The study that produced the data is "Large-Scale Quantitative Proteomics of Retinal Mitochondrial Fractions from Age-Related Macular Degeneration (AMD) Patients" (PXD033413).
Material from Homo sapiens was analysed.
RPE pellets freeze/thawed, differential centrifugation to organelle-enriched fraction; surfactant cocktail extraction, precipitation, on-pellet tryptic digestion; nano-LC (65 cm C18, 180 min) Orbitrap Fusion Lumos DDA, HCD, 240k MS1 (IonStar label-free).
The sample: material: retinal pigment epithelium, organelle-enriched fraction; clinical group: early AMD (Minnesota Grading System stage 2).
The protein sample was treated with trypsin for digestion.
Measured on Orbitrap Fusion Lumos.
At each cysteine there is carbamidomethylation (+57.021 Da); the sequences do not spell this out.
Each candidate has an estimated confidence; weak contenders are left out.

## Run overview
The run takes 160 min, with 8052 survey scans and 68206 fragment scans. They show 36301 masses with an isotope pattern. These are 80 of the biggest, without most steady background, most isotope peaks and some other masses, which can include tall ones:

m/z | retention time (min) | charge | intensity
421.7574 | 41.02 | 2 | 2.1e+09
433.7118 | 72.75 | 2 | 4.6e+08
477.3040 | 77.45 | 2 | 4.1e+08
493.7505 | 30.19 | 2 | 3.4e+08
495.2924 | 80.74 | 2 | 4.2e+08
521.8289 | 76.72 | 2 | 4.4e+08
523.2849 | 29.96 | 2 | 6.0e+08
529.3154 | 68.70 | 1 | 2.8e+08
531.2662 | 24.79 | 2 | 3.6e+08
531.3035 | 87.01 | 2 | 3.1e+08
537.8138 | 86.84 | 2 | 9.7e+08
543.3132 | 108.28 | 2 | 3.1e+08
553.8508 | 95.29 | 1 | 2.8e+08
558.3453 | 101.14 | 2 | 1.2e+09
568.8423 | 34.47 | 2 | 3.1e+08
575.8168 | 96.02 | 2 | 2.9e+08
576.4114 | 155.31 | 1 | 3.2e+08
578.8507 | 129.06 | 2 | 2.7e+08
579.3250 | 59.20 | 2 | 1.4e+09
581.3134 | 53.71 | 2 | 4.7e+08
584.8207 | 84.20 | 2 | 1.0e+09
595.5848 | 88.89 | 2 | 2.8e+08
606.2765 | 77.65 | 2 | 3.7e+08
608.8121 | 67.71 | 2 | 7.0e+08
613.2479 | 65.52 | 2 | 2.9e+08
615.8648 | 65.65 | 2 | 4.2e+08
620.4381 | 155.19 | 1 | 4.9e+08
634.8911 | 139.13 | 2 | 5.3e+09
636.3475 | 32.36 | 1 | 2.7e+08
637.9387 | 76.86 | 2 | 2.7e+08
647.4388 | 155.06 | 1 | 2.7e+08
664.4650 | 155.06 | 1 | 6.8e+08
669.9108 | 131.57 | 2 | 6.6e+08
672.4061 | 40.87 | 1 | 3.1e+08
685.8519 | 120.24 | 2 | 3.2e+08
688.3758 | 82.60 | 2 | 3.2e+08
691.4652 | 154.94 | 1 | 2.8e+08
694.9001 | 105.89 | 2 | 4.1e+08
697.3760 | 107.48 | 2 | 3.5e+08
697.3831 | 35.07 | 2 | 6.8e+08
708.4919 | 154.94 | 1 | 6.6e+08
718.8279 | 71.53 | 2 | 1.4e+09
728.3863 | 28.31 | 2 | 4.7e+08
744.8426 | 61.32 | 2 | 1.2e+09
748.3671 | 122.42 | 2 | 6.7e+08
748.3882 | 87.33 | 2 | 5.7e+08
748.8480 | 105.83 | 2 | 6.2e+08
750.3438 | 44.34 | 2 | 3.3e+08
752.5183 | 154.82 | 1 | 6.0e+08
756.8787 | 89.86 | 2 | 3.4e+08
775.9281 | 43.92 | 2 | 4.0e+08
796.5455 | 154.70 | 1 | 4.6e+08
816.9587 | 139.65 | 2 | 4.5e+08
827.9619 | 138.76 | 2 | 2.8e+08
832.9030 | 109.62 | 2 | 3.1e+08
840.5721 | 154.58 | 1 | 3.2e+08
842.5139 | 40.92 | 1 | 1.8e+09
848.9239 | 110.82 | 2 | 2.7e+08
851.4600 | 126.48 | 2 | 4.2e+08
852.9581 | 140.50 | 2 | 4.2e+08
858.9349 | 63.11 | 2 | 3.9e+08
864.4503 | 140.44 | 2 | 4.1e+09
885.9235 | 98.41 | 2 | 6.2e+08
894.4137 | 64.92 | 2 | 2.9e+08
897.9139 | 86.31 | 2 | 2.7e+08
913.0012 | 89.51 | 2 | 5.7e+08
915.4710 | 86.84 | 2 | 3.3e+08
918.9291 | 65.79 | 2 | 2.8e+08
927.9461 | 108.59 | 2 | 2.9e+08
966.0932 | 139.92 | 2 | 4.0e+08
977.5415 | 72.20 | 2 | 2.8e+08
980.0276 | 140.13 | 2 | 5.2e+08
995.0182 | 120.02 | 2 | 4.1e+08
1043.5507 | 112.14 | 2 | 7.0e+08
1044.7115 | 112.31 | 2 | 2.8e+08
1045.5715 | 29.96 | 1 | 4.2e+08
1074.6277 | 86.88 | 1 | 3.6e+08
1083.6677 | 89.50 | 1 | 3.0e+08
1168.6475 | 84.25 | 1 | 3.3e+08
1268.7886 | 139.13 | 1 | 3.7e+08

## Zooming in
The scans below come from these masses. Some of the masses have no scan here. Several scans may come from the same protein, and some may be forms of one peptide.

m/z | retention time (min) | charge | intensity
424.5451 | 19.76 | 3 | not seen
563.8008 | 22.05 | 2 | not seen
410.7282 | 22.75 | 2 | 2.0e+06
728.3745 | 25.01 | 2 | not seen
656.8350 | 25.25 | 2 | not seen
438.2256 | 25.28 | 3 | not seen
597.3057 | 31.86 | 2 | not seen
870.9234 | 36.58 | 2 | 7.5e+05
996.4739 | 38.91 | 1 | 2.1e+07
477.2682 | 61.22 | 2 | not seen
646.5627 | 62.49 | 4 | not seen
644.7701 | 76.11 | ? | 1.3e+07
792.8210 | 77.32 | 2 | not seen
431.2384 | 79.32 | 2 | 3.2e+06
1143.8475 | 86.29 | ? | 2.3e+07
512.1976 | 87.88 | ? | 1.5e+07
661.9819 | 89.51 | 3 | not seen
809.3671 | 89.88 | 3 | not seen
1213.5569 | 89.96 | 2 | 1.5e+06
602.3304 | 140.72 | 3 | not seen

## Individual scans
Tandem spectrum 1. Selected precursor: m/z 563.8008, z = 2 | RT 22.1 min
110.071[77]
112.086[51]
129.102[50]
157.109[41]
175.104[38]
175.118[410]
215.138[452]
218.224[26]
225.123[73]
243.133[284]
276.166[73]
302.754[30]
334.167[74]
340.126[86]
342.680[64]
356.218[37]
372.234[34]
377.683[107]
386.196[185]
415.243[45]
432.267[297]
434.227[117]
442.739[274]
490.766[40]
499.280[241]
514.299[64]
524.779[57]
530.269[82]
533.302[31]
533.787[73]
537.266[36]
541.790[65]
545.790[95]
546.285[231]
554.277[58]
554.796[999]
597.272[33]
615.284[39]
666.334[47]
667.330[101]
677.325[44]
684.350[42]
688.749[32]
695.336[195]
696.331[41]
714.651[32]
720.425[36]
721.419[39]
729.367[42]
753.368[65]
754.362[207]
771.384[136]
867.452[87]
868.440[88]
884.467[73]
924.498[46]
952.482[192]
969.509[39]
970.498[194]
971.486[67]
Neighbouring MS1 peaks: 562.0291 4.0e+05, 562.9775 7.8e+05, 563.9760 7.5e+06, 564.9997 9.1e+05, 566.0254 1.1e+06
Likeliest peptide: EIISHDTRR
Match confidence: 0.99
Source protein: NADH-cytochrome b5 reductase 3 (CYB5R3, P00387)
Ions assigned: 110.071 imm. H, 112.086 imm. R-NH3, 157.109 y1-H2O, 175.118 y1, 215.138 a2, 225.123 b2-H2O, 243.133 b2, 334.167 y5-NH3++, 340.126 internal-SHD, 342.680 y5++, 356.218 b3, 377.683 y6-NH3++, 386.196 y6++, 415.243 y3-NH3, 432.267 y3, 434.227 y7-NH3++, 442.739 y7++, 490.766 y8-NH3++, 499.280 y8++, 530.269 y4-NH3, 554.796 p-H2O++, 667.330 y5-NH3, 677.325 b6-H2O, 684.350 y5, 695.336 b6, 753.368 y6-H2O, 754.362 y6-NH3, 771.384 y6, 884.467 y7, 952.482 b8

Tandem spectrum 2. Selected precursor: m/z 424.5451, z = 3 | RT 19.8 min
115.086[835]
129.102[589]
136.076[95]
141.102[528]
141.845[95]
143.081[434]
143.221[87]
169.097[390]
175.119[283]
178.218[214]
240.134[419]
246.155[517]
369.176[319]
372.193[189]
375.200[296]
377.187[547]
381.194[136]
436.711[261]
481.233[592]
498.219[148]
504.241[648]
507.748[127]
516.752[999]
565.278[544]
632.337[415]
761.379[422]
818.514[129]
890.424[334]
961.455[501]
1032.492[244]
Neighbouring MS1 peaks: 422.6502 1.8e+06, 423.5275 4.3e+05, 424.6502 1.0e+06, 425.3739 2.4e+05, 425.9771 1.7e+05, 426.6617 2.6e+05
Likeliest peptide: AAPAAEEKEEAR
Match confidence: 0.99
Source protein: Large neutral amino acids transporter small subunit 1 (SLC7A5, Q01650)
Ions assigned: 115.086 a2, 141.102 internal-AP-CO, 143.081 b2, 169.097 internal-AP, 175.119 y1, 240.134 b3, 246.155 y2, 369.176 internal-PAAE, 375.200 y3, 377.187 y10+++, 381.194 y6++, 436.711 y7-H2O++, 481.233 y8++, 498.219 internal-PAAEE, 504.241 y4, 507.748 y9-H2O++, 516.752 y9++, 565.278 y10++, 632.337 y5, 761.379 y6, 890.424 y7, 961.455 y8, 1032.492 y9

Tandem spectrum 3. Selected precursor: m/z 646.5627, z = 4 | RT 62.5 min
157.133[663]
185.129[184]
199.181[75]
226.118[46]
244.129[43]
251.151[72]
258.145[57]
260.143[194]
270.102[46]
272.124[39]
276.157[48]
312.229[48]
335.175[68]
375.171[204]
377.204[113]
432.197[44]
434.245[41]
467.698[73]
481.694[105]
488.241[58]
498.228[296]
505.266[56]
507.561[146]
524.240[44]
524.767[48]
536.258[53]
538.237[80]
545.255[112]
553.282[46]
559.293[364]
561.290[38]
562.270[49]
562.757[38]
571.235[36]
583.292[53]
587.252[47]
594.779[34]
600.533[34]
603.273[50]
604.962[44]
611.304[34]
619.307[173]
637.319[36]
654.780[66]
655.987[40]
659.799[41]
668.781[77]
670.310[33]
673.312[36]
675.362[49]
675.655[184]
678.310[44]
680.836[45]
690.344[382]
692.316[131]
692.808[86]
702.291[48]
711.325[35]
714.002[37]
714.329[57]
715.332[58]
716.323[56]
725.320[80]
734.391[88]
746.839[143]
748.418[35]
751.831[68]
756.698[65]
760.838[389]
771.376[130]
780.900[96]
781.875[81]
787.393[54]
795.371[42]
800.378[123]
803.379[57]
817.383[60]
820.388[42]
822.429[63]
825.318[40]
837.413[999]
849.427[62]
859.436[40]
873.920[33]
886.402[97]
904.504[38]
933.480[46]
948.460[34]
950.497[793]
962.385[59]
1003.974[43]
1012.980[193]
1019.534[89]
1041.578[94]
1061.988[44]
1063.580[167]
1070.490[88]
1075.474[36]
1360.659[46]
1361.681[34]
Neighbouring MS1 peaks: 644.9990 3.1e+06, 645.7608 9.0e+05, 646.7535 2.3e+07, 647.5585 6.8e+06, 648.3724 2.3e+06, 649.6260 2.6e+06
Likeliest peptide: AIMKDPDDHTVCHLLFANQTEK
Match confidence: 0.99
Source protein: NADH-cytochrome b5 reductase 3 (CYB5R3, P00387)
Ions assigned: 157.133 a2, 185.129 b2, 244.129 y4-H2O++, 251.151 internal-HL, 258.145 y2-H2O, 260.143 internal-MK, 276.157 y2, 375.171 internal-MKD, 377.204 y3, 488.241 y4-NH3, 505.266 y4, 507.561 b13+++, 545.255 b14+++, 559.293 b5, 562.757 b10++, 600.533 y20++++, 604.962 y15+++, 619.307 y5, 673.312 y6-NH3, 675.655 y17+++, 680.836 y11++, 690.344 y6, 692.316 b12++, 714.002 y18+++, 751.831 b13-H2O++, 756.698 y19+++, 760.838 b13++, 771.376 b7, 780.900 y13++, 800.378 y20+++, 817.383 b14++, 820.388 y7-NH3, 837.413 y7, 849.427 y14++, 873.920 b15++, 886.402 b8, 933.480 y8-NH3, 950.497 y8, 1003.974 y17-H2O++, 1012.980 y17++, 1061.988 y18-NH3++, 1063.580 y9, 1070.490 y18++, 1360.659 y11

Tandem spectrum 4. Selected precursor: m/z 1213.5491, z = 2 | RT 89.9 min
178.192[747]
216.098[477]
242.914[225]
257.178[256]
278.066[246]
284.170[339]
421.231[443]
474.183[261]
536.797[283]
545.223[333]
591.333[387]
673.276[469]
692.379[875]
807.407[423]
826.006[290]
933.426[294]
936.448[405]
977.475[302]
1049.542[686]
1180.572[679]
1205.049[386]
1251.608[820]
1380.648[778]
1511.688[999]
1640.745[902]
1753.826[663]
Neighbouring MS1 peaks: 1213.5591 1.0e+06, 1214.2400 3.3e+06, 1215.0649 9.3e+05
Likeliest peptide: SQEEAQLEMEAMLEDTGLHHK
Match confidence: 0.99
Source protein: Retinal-specific phospholipid-transporting ATPase ABCA4 (ABCA4, P78363)
Ions assigned: 216.098 b2, 284.170 y2, 421.231 y3, 474.183 b4, 545.223 b5, 591.333 y5, 673.276 b6, 692.379 y6, 807.407 y7, 936.448 y8, 1049.542 y9, 1180.572 y10, 1205.049 p-NH3++, 1251.608 y11, 1380.648 y12, 1511.688 y13, 1640.745 y14, 1753.826 y15

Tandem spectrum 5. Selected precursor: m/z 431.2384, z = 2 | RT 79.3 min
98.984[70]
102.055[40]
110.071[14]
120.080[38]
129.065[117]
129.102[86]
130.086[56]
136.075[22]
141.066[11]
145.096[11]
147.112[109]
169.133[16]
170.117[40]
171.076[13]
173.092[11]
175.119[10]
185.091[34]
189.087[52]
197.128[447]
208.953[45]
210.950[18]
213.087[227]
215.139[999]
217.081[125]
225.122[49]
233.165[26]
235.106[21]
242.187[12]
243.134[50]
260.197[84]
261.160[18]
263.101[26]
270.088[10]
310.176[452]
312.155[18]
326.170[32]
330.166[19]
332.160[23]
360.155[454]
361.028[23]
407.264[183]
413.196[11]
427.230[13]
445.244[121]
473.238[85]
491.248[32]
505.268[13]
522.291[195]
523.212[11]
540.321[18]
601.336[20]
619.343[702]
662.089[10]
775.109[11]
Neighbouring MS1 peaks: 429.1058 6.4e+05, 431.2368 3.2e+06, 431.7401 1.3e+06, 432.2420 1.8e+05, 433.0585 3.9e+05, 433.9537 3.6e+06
Likeliest peptide: EIPDFLK
Match confidence: 0.70
Could also be: ELPDFIK (prob. 0.30)
These differ only by I and L, which have the same mass.
Source protein: Retinal-specific phospholipid-transporting ATPase ABCA4 (ABCA4, P78363) (or a close relative)
Ions assigned (first sequence): 102.055 a1, 120.080 imm. F, 129.102 y1-H2O, 130.086 y1-NH3, 147.112 y1, 185.091 internal-PD-CO, 213.087 internal-PD, 215.139 a2, 225.122 b2-H2O, 233.165 internal-FL-CO, 235.106 internal-DF-CO, 242.187 y2-H2O, 243.134 b2, 260.197 y2, 261.160 internal-FL, 263.101 internal-DF, 310.176 y5++, 326.170 internal-IPD, 360.155 internal-PDF, 407.264 y3, 473.238 internal-IPDF, 505.268 y4-NH3, 522.291 y4, 601.336 y5-H2O, 619.343 y5

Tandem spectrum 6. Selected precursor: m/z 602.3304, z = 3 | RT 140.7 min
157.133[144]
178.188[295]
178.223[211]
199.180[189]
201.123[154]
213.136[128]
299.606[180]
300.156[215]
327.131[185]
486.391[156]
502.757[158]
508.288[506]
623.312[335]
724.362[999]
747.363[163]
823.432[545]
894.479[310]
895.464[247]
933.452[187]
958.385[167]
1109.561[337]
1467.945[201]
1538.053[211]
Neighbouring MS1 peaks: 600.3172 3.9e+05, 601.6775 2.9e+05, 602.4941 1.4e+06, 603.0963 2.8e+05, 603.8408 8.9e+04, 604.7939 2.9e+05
Likeliest peptide: GLIDLALSQAVTDVYAR
Match confidence: 0.90
Source protein: Retinal-specific phospholipid-transporting ATPase ABCA4 (ABCA4, P78363)
Ions assigned: 201.123 internal-LS, 300.156 internal-DLA, 502.757 y9-H2O++, 508.288 y4, 623.312 y5, 724.362 y6, 823.432 y7, 1109.561 y10

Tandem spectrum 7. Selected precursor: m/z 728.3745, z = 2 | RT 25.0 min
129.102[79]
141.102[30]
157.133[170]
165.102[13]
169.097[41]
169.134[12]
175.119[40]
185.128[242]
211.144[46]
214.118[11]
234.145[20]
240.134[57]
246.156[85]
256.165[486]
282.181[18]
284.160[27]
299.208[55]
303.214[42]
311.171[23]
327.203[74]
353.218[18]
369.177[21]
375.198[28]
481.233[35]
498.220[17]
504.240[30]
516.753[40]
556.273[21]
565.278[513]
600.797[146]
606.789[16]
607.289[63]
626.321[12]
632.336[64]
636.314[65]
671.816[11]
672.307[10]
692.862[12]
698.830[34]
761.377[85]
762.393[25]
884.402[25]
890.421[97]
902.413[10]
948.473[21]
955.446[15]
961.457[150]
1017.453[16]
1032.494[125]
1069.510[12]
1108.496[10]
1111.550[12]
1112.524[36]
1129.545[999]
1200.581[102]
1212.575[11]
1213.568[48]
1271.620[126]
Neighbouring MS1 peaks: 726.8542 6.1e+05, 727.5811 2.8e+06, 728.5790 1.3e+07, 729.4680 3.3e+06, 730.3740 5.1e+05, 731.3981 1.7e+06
Relative to scan 2, this peptide measures about 184.12 Da heavier. Shared peaks include scan 2's y5, y6, y7, y8, y8++, y9, y9++ and y10++. Shifted by that mass: that scan's b2 to 327.203 (b4 here).
Likeliest peptide: ALAAPAAEEKEEAR
Match confidence: 0.99
Source protein: Large neutral amino acids transporter small subunit 1 (SLC7A5, Q01650)
Ions assigned: 141.102 internal-AP-CO, 157.133 a2, 169.097 internal-AP, 175.119 y1, 185.128 b2, 240.134 internal-AAP, 246.156 y2, 256.165 b3, 299.208 a4, 311.171 internal-AAPA, 327.203 b4, 353.218 internal-LAAP, 369.177 internal-PAAE, 375.198 y3, 481.233 y8++, 498.220 internal-PAAEE, 504.240 y4, 516.753 y9++, 556.273 y10-H2O++, 565.278 y10++, 600.797 y11++, 632.336 y5, 636.314 y12++, 692.862 y13++, 761.377 y6, 890.421 y7, 961.457 y8, 1032.494 y9, 1112.524 y10-NH3, 1129.545 y10, 1200.581 y11, 1271.620 y12

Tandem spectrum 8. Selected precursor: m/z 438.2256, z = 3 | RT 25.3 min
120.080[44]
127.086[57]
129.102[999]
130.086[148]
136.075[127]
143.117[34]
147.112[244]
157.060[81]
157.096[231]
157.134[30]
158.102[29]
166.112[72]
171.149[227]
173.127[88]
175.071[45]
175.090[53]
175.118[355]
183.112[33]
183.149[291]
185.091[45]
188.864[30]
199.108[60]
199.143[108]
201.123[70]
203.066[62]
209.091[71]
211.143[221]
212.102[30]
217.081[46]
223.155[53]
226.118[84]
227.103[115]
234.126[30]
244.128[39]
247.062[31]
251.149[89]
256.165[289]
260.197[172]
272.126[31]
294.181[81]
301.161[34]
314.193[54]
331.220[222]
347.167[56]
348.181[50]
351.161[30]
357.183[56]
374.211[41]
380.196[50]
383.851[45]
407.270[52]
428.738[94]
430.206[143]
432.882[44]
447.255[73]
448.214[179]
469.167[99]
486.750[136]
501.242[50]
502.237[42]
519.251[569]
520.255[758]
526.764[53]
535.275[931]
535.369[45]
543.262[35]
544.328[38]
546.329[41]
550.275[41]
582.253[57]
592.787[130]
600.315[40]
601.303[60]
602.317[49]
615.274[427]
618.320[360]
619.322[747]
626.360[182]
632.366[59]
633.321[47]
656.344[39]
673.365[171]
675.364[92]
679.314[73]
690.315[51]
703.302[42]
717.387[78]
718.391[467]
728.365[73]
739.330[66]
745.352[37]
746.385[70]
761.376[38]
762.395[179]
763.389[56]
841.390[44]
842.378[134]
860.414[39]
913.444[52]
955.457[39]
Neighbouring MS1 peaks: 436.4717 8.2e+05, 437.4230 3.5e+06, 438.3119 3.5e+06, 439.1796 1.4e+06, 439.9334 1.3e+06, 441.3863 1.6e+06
Likeliest peptide: KDPIYSYDRR
Match confidence: 0.99
Source protein: Retinal-specific phospholipid-transporting ATPase ABCA4 (ABCA4, P78363)
Ions assigned: 136.075 imm. Y, 166.112 y2++, 175.118 y1, 226.118 b2-H2O, 227.103 b2-NH3, 244.128 b2, 314.193 y2-NH3, 331.220 y2, 357.183 y8+++, 430.206 y6++, 486.750 y7++, 526.764 y8-NH3++, 535.275 y8++, 592.787 y9++, 679.314 y5-NH3, 739.330 internal-PIYSYD, 841.390 y6-H2O, 842.378 y6-NH3, 955.457 y7-NH3
Another precursor seems to contribute: GVVVATGDR (2+, m/z 437.24): 157.096 b2, 256.165 b3, 347.167 y3, 448.214 y4, 519.251 y5, 618.320 y6, 717.387 y7

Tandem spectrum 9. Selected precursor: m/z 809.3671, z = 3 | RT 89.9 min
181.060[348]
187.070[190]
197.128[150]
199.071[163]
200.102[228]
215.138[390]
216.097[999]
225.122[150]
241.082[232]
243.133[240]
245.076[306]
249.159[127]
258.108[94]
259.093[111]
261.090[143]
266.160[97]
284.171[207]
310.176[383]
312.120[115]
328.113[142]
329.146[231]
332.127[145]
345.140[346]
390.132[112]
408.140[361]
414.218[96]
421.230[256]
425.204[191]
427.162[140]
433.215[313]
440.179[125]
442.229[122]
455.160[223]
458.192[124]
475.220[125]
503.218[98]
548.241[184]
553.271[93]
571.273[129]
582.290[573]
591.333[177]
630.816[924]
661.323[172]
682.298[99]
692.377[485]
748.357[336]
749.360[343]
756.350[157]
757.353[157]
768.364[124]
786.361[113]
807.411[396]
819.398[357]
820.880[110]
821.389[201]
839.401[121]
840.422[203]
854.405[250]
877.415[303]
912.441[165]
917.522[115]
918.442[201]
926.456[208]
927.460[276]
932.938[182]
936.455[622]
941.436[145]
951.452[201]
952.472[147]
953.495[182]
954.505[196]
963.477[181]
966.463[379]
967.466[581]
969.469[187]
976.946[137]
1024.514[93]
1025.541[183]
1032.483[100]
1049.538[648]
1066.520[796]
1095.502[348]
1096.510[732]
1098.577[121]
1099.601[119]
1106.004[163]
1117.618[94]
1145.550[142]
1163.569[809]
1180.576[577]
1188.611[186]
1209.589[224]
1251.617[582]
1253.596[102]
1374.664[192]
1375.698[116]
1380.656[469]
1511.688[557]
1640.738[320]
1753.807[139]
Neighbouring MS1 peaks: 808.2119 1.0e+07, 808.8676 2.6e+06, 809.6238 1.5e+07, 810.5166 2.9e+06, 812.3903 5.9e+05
Same neutral mass as scan 4, in a different charge state and at about the same time. The peaks in common include scan 4's y8, y9, y10, y11, y12, y13, y14 and y15.
Likeliest peptide: SQEEAQLEMEAMLEDTGLHHK
Match confidence: 0.99
Source protein: Retinal-specific phospholipid-transporting ATPase ABCA4 (ABCA4, P78363)
Ions assigned: 199.071 b2-NH3, 216.097 b2, 266.160 y2-H2O, 284.171 y2, 328.113 b3-NH3, 329.146 internal-EAQ, 332.127 internal-MEA, 345.140 b3, 390.132 internal-EME, 421.230 y3, 442.229 internal-EAQL, 503.218 internal-LEME, 591.333 y5, 692.377 y6, 756.350 y13++, 786.361 b7, 807.411 y7, 820.880 y14++, 877.415 y15++, 918.442 y8-H2O, 932.938 y16-NH3++, 936.455 y8, 941.436 y16++, 1032.483 y18-H2O++, 1049.538 y9, 1106.004 y19++, 1180.576 y10, 1251.617 y11, 1380.656 y12, 1511.688 y13, 1640.738 y14, 1753.807 y15
Another precursor seems to contribute: EDYIEFASLDGSNR (2+, m/z 808.36): 245.076 b2, 408.140 b3, 433.215 y4, 548.241 y5, 661.323 y6, 748.357 y7, 819.398 y8, 966.463 y9, 1095.502 y10

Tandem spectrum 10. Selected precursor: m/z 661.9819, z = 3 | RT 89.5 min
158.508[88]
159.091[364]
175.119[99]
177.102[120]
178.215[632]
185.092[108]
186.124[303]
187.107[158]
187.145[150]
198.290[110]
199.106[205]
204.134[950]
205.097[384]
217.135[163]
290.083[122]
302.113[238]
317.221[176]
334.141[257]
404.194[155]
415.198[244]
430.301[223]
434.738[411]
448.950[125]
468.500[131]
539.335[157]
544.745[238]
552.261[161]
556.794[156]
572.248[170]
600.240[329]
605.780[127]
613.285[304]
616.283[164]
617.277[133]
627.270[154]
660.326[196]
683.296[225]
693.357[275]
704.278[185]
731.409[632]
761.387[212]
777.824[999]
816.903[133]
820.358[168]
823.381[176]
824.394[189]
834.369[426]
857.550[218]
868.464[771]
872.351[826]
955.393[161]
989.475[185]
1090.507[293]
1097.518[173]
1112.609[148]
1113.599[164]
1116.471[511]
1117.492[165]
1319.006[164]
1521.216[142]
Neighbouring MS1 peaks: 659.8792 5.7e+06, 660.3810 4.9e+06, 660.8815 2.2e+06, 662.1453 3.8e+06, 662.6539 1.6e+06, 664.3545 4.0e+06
Likeliest peptide: FGEEHSANPFHWDLIGK
Match confidence: 0.99
Source protein: Retinal-specific phospholipid-transporting ATPase ABCA4 (ABCA4, P78363)
Ions assigned: 159.091 imm. W, 177.102 a2, 186.124 y2-H2O, 187.107 y2-NH3, 204.134 y2, 205.097 b2, 302.113 internal-WD, 317.221 y3, 334.141 b3, 415.198 internal-WDL, 430.301 y4, 434.738 y7++, 556.794 y9++, 572.248 a5, 600.240 b5, 627.270 b11++, 683.296 internal-PFHWD, 731.409 y6, 761.387 y13++, 777.824 b13++, 816.903 y14-H2O++, 834.369 b14++, 868.464 y7, 872.351 b8, 1116.471 b10

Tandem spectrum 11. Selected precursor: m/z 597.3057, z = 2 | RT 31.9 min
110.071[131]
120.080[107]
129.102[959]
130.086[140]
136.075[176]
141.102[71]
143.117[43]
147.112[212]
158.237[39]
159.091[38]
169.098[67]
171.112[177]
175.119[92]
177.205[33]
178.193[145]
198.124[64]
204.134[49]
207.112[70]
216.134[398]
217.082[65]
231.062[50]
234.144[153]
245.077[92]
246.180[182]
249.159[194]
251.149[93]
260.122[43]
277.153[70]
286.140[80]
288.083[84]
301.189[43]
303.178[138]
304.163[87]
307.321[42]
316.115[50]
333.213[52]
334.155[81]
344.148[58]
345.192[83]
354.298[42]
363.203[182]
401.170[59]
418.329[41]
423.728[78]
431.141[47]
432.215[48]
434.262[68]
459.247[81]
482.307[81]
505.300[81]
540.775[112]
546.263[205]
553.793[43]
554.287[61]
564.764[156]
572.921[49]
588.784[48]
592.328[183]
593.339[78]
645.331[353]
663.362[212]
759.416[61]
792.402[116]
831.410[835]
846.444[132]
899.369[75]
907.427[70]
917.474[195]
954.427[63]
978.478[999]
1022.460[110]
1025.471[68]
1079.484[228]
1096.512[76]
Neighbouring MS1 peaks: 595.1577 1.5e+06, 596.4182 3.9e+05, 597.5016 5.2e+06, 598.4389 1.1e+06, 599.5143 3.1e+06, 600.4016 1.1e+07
Likeliest peptide: SKFWVNEQR
Match confidence: 0.99
Source protein: Retinal-specific phospholipid-transporting ATPase ABCA4 (ABCA4, P78363)
Ions assigned: 120.080 imm. F, 159.091 imm. W, 175.119 y1, 198.124 b2-H2O, 216.134 b2, 303.178 y2, 345.192 b3-H2O, 363.203 b3, 432.215 y3, 546.263 y4, 553.793 y8++, 645.331 y5, 831.410 y6, 978.478 y7

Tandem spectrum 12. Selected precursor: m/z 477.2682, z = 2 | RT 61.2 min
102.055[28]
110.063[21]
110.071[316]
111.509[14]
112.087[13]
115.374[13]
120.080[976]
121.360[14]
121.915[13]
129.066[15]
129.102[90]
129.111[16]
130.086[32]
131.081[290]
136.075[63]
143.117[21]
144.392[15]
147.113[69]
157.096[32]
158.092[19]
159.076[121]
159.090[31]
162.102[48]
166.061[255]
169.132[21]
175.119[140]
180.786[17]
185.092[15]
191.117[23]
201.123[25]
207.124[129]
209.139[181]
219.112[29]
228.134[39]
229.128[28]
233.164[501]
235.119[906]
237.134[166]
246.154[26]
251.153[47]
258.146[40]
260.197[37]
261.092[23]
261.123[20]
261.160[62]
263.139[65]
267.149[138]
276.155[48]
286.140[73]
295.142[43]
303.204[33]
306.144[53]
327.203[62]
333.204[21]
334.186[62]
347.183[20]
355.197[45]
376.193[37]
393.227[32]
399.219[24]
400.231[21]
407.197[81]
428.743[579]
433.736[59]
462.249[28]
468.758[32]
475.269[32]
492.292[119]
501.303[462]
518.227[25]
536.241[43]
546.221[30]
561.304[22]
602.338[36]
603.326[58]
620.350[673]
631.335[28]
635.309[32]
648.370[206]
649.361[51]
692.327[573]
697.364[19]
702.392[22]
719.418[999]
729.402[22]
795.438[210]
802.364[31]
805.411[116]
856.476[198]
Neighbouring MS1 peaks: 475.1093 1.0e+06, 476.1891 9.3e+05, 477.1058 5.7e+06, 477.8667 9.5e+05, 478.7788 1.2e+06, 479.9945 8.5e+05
Likeliest peptide: PHVQVFAR
Match confidence: 0.99
Source protein: Endoplasmic reticulum transmembrane helix translocase (ATP13A1, Q9HD20)
Ions assigned: 110.071 imm. H, 112.087 imm. R-NH3, 120.080 imm. F, 158.092 y1-NH3, 175.119 y1, 191.117 internal-FA-CO, 207.124 a2, 209.139 internal-HV-CO, 219.112 internal-FA, 228.134 internal-VQ, 229.128 y2-NH3, 235.119 b2, 237.134 internal-HV, 246.154 y2, 327.203 internal-VQV, 334.186 b3, 376.193 y3-NH3, 393.227 y3, 428.743 y7++, 462.249 b4, 468.758 p-NH3++, 475.269 y4-NH3, 492.292 y4, 603.326 y5-NH3, 620.350 y5, 702.392 y6-NH3, 719.418 y6, 856.476 y7

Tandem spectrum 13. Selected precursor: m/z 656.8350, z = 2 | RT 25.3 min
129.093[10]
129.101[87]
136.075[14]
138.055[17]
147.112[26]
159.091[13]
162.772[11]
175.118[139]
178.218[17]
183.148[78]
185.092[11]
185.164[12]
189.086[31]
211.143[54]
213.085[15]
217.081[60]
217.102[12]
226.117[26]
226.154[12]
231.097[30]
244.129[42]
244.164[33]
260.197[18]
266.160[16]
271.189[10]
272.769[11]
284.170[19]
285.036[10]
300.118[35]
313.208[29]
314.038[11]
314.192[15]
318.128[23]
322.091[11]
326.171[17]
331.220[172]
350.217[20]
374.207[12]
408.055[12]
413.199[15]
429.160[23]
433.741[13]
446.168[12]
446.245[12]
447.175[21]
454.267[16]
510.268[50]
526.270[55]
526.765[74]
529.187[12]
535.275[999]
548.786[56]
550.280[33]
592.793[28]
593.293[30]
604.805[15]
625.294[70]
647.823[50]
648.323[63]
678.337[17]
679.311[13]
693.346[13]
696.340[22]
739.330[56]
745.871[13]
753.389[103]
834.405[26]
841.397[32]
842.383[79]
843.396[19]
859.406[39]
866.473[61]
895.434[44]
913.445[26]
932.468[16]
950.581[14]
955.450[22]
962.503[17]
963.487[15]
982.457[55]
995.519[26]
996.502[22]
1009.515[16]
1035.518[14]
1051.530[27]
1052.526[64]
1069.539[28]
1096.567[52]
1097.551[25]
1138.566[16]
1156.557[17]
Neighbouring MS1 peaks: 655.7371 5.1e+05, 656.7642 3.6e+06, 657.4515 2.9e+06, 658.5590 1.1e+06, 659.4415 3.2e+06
The same neutral mass as scan 8, in a different charge state and at about the same time. Shared peaks include that scan's b2, y1, y2, y8++ and y9++.
Likeliest peptide: KDPIYSYDRR
Match confidence: 0.99
Source protein: Retinal-specific phospholipid-transporting ATPase ABCA4 (ABCA4, P78363)
Ions assigned: 136.075 imm. Y, 175.118 y1, 183.148 internal-PI-CO, 185.092 internal-DP-CO, 211.143 internal-PI, 213.085 internal-DP, 226.117 b2-H2O, 244.129 b2, 313.208 y2-H2O, 314.192 y2-NH3, 326.171 internal-DPI, 331.220 y2, 374.207 internal-PIY, 446.245 y3, 454.267 b4, 526.270 y8-H2O++, 526.765 y8-NH3++, 535.275 y8++, 592.793 y9++, 593.293 y9++ iso1, 647.823 p-H2O++, 648.323 p-NH3++, 678.337 y5-H2O, 679.311 y5-NH3, 696.340 y5, 739.330 internal-PIYSYD, 841.397 y6-H2O, 842.383 y6-NH3, 859.406 y6, 955.450 y7-NH3, 982.457 b8, 1051.530 y8-H2O, 1052.526 y8-NH3, 1069.539 y8, 1138.566 b9

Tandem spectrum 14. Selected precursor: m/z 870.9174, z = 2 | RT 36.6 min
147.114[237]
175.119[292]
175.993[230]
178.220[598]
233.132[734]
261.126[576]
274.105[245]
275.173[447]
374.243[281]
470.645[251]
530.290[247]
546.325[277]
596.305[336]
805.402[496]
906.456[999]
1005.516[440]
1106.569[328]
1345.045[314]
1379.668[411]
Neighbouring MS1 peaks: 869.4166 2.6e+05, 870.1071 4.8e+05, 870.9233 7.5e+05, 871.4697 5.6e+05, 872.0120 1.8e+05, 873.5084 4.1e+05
Likeliest peptide: M(+15.99)LTGDTTVTSGDATVAGK
Match confidence: 0.99
Source protein: Retinal-specific phospholipid-transporting ATPase ABCA4 (ABCA4, P78363)
Ions assigned: 147.114 y1, 233.132 a2, 261.126 b2, 274.105 internal-TGD, 275.173 y3, 374.243 y4, 546.325 y6, 805.402 y9, 906.456 y10, 1005.516 y11, 1106.569 y12, 1379.668 y15

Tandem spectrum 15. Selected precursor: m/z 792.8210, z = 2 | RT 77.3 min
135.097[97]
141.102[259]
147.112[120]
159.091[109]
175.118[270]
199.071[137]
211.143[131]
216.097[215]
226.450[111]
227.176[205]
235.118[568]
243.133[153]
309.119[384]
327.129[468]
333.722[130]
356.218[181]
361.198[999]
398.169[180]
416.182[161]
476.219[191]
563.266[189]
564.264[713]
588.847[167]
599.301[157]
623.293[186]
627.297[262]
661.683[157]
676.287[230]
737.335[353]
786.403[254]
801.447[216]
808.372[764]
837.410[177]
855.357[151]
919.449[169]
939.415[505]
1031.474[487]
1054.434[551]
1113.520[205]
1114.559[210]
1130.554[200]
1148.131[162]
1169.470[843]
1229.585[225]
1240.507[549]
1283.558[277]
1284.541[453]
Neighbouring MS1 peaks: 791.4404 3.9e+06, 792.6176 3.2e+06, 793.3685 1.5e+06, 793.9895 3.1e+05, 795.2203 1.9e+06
Likeliest peptide: ESQADDMANFDWR
Match confidence: 0.99
Source protein: Retinal-specific phospholipid-transporting ATPase ABCA4 (ABCA4, P78363)
Ions assigned: 159.091 imm. W, 175.118 y1, 199.071 b2-H2O, 216.097 internal-SQ, 327.129 b3-H2O, 361.198 y2, 398.169 b4-H2O, 416.182 b4, 476.219 y3, 623.293 y4, 737.335 y5, 808.372 y6, 939.415 y7, 1054.434 y8, 1169.470 y9, 1240.507 y10

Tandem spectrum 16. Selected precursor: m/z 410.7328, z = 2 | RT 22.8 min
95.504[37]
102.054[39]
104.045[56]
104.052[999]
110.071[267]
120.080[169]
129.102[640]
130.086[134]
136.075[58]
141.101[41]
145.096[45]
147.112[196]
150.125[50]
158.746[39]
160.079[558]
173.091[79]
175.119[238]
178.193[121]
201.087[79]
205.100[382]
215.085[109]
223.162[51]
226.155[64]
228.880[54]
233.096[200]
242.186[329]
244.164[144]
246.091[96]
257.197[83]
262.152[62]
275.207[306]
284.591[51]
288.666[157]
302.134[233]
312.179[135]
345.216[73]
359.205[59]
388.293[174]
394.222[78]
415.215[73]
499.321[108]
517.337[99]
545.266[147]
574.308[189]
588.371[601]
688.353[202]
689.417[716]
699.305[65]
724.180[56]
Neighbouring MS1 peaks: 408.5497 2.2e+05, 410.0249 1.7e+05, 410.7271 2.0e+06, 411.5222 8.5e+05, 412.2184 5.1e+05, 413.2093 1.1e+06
Likeliest peptide: MTAELKK
Match confidence: 0.99
Source protein: Retinal-specific phospholipid-transporting ATPase ABCA4 (ABCA4, P78363) (or a close relative)
Ions assigned: 102.054 imm. E, 104.052 imm. M, 129.102 y1-H2O, 130.086 y1-NH3, 145.096 internal-TA-CO, 147.112 y1, 173.091 internal-TA, 201.087 internal-AE, 205.100 a2, 215.085 b2-H2O, 233.096 b2, 242.186 internal-LK, 257.197 y2-H2O, 275.207 y2, 302.134 internal-TAE, 345.216 y6++, 388.293 y3, 499.321 y4-H2O, 517.337 y4, 588.371 y5, 689.417 y6

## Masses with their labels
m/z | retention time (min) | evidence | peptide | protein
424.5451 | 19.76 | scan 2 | AAPAAEEKEEAR | SLC7A5
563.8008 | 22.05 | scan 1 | EIISHDTRR | CYB5R3
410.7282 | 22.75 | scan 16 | MTAELKK | ABCA4 (or a close relative)
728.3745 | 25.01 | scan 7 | ALAAPAAEEKEEAR | SLC7A5
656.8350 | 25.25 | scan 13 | KDPIYSYDRR | ABCA4
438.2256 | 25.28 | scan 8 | KDPIYSYDRR | ABCA4
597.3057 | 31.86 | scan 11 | SKFWVNEQR | ABCA4
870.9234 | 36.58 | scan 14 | M(+15.99)LTGDTTVTSGDATVAGK | ABCA4
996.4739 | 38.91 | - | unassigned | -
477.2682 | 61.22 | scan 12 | PHVQVFAR | ATP13A1
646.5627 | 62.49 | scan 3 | AIMKDPDDHTVCHLLFANQTEK | CYB5R3
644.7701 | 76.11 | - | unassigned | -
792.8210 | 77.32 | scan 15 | ESQADDMANFDWR | ABCA4
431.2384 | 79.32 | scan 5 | EIPDFLK (I or L uncertain) | ABCA4 (or a close relative)
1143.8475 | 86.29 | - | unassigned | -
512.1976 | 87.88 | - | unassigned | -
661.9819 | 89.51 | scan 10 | FGEEHSANPFHWDLIGK | ABCA4
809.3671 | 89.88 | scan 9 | SQEEAQLEMEAMLEDTGLHHK | ABCA4
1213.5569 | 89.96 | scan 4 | SQEEAQLEMEAMLEDTGLHHK | ABCA4
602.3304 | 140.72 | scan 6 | GLIDLALSQAVTDVYAR | ABCA4

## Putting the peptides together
- Scans 1 and 3: 2 peptides of NADH-cytochrome b5 reductase 3 (CYB5R3, P00387). These scans cover residues 51-59 and 193-214 of its 301 residues.
- Scans 2 and 7: 2 peptides of Large neutral amino acids transporter small subunit 1 (SLC7A5, Q01650). These scans cover residues 10-23 of its 507 residues.
- Scans 4, 5, 6, 8, 9, 10, 11, 13, 14, 15 and 16: 9 peptides of Retinal-specific phospholipid-transporting ATPase ABCA4 (ABCA4, P78363). These scans cover residues 356-365, 488-500, 786-792, 1034-1054, 1548-1556, 1601-1607, 1844-1877 and 1984-2001 of its 2273 residues. 2 of the peptides could also come from a close relative.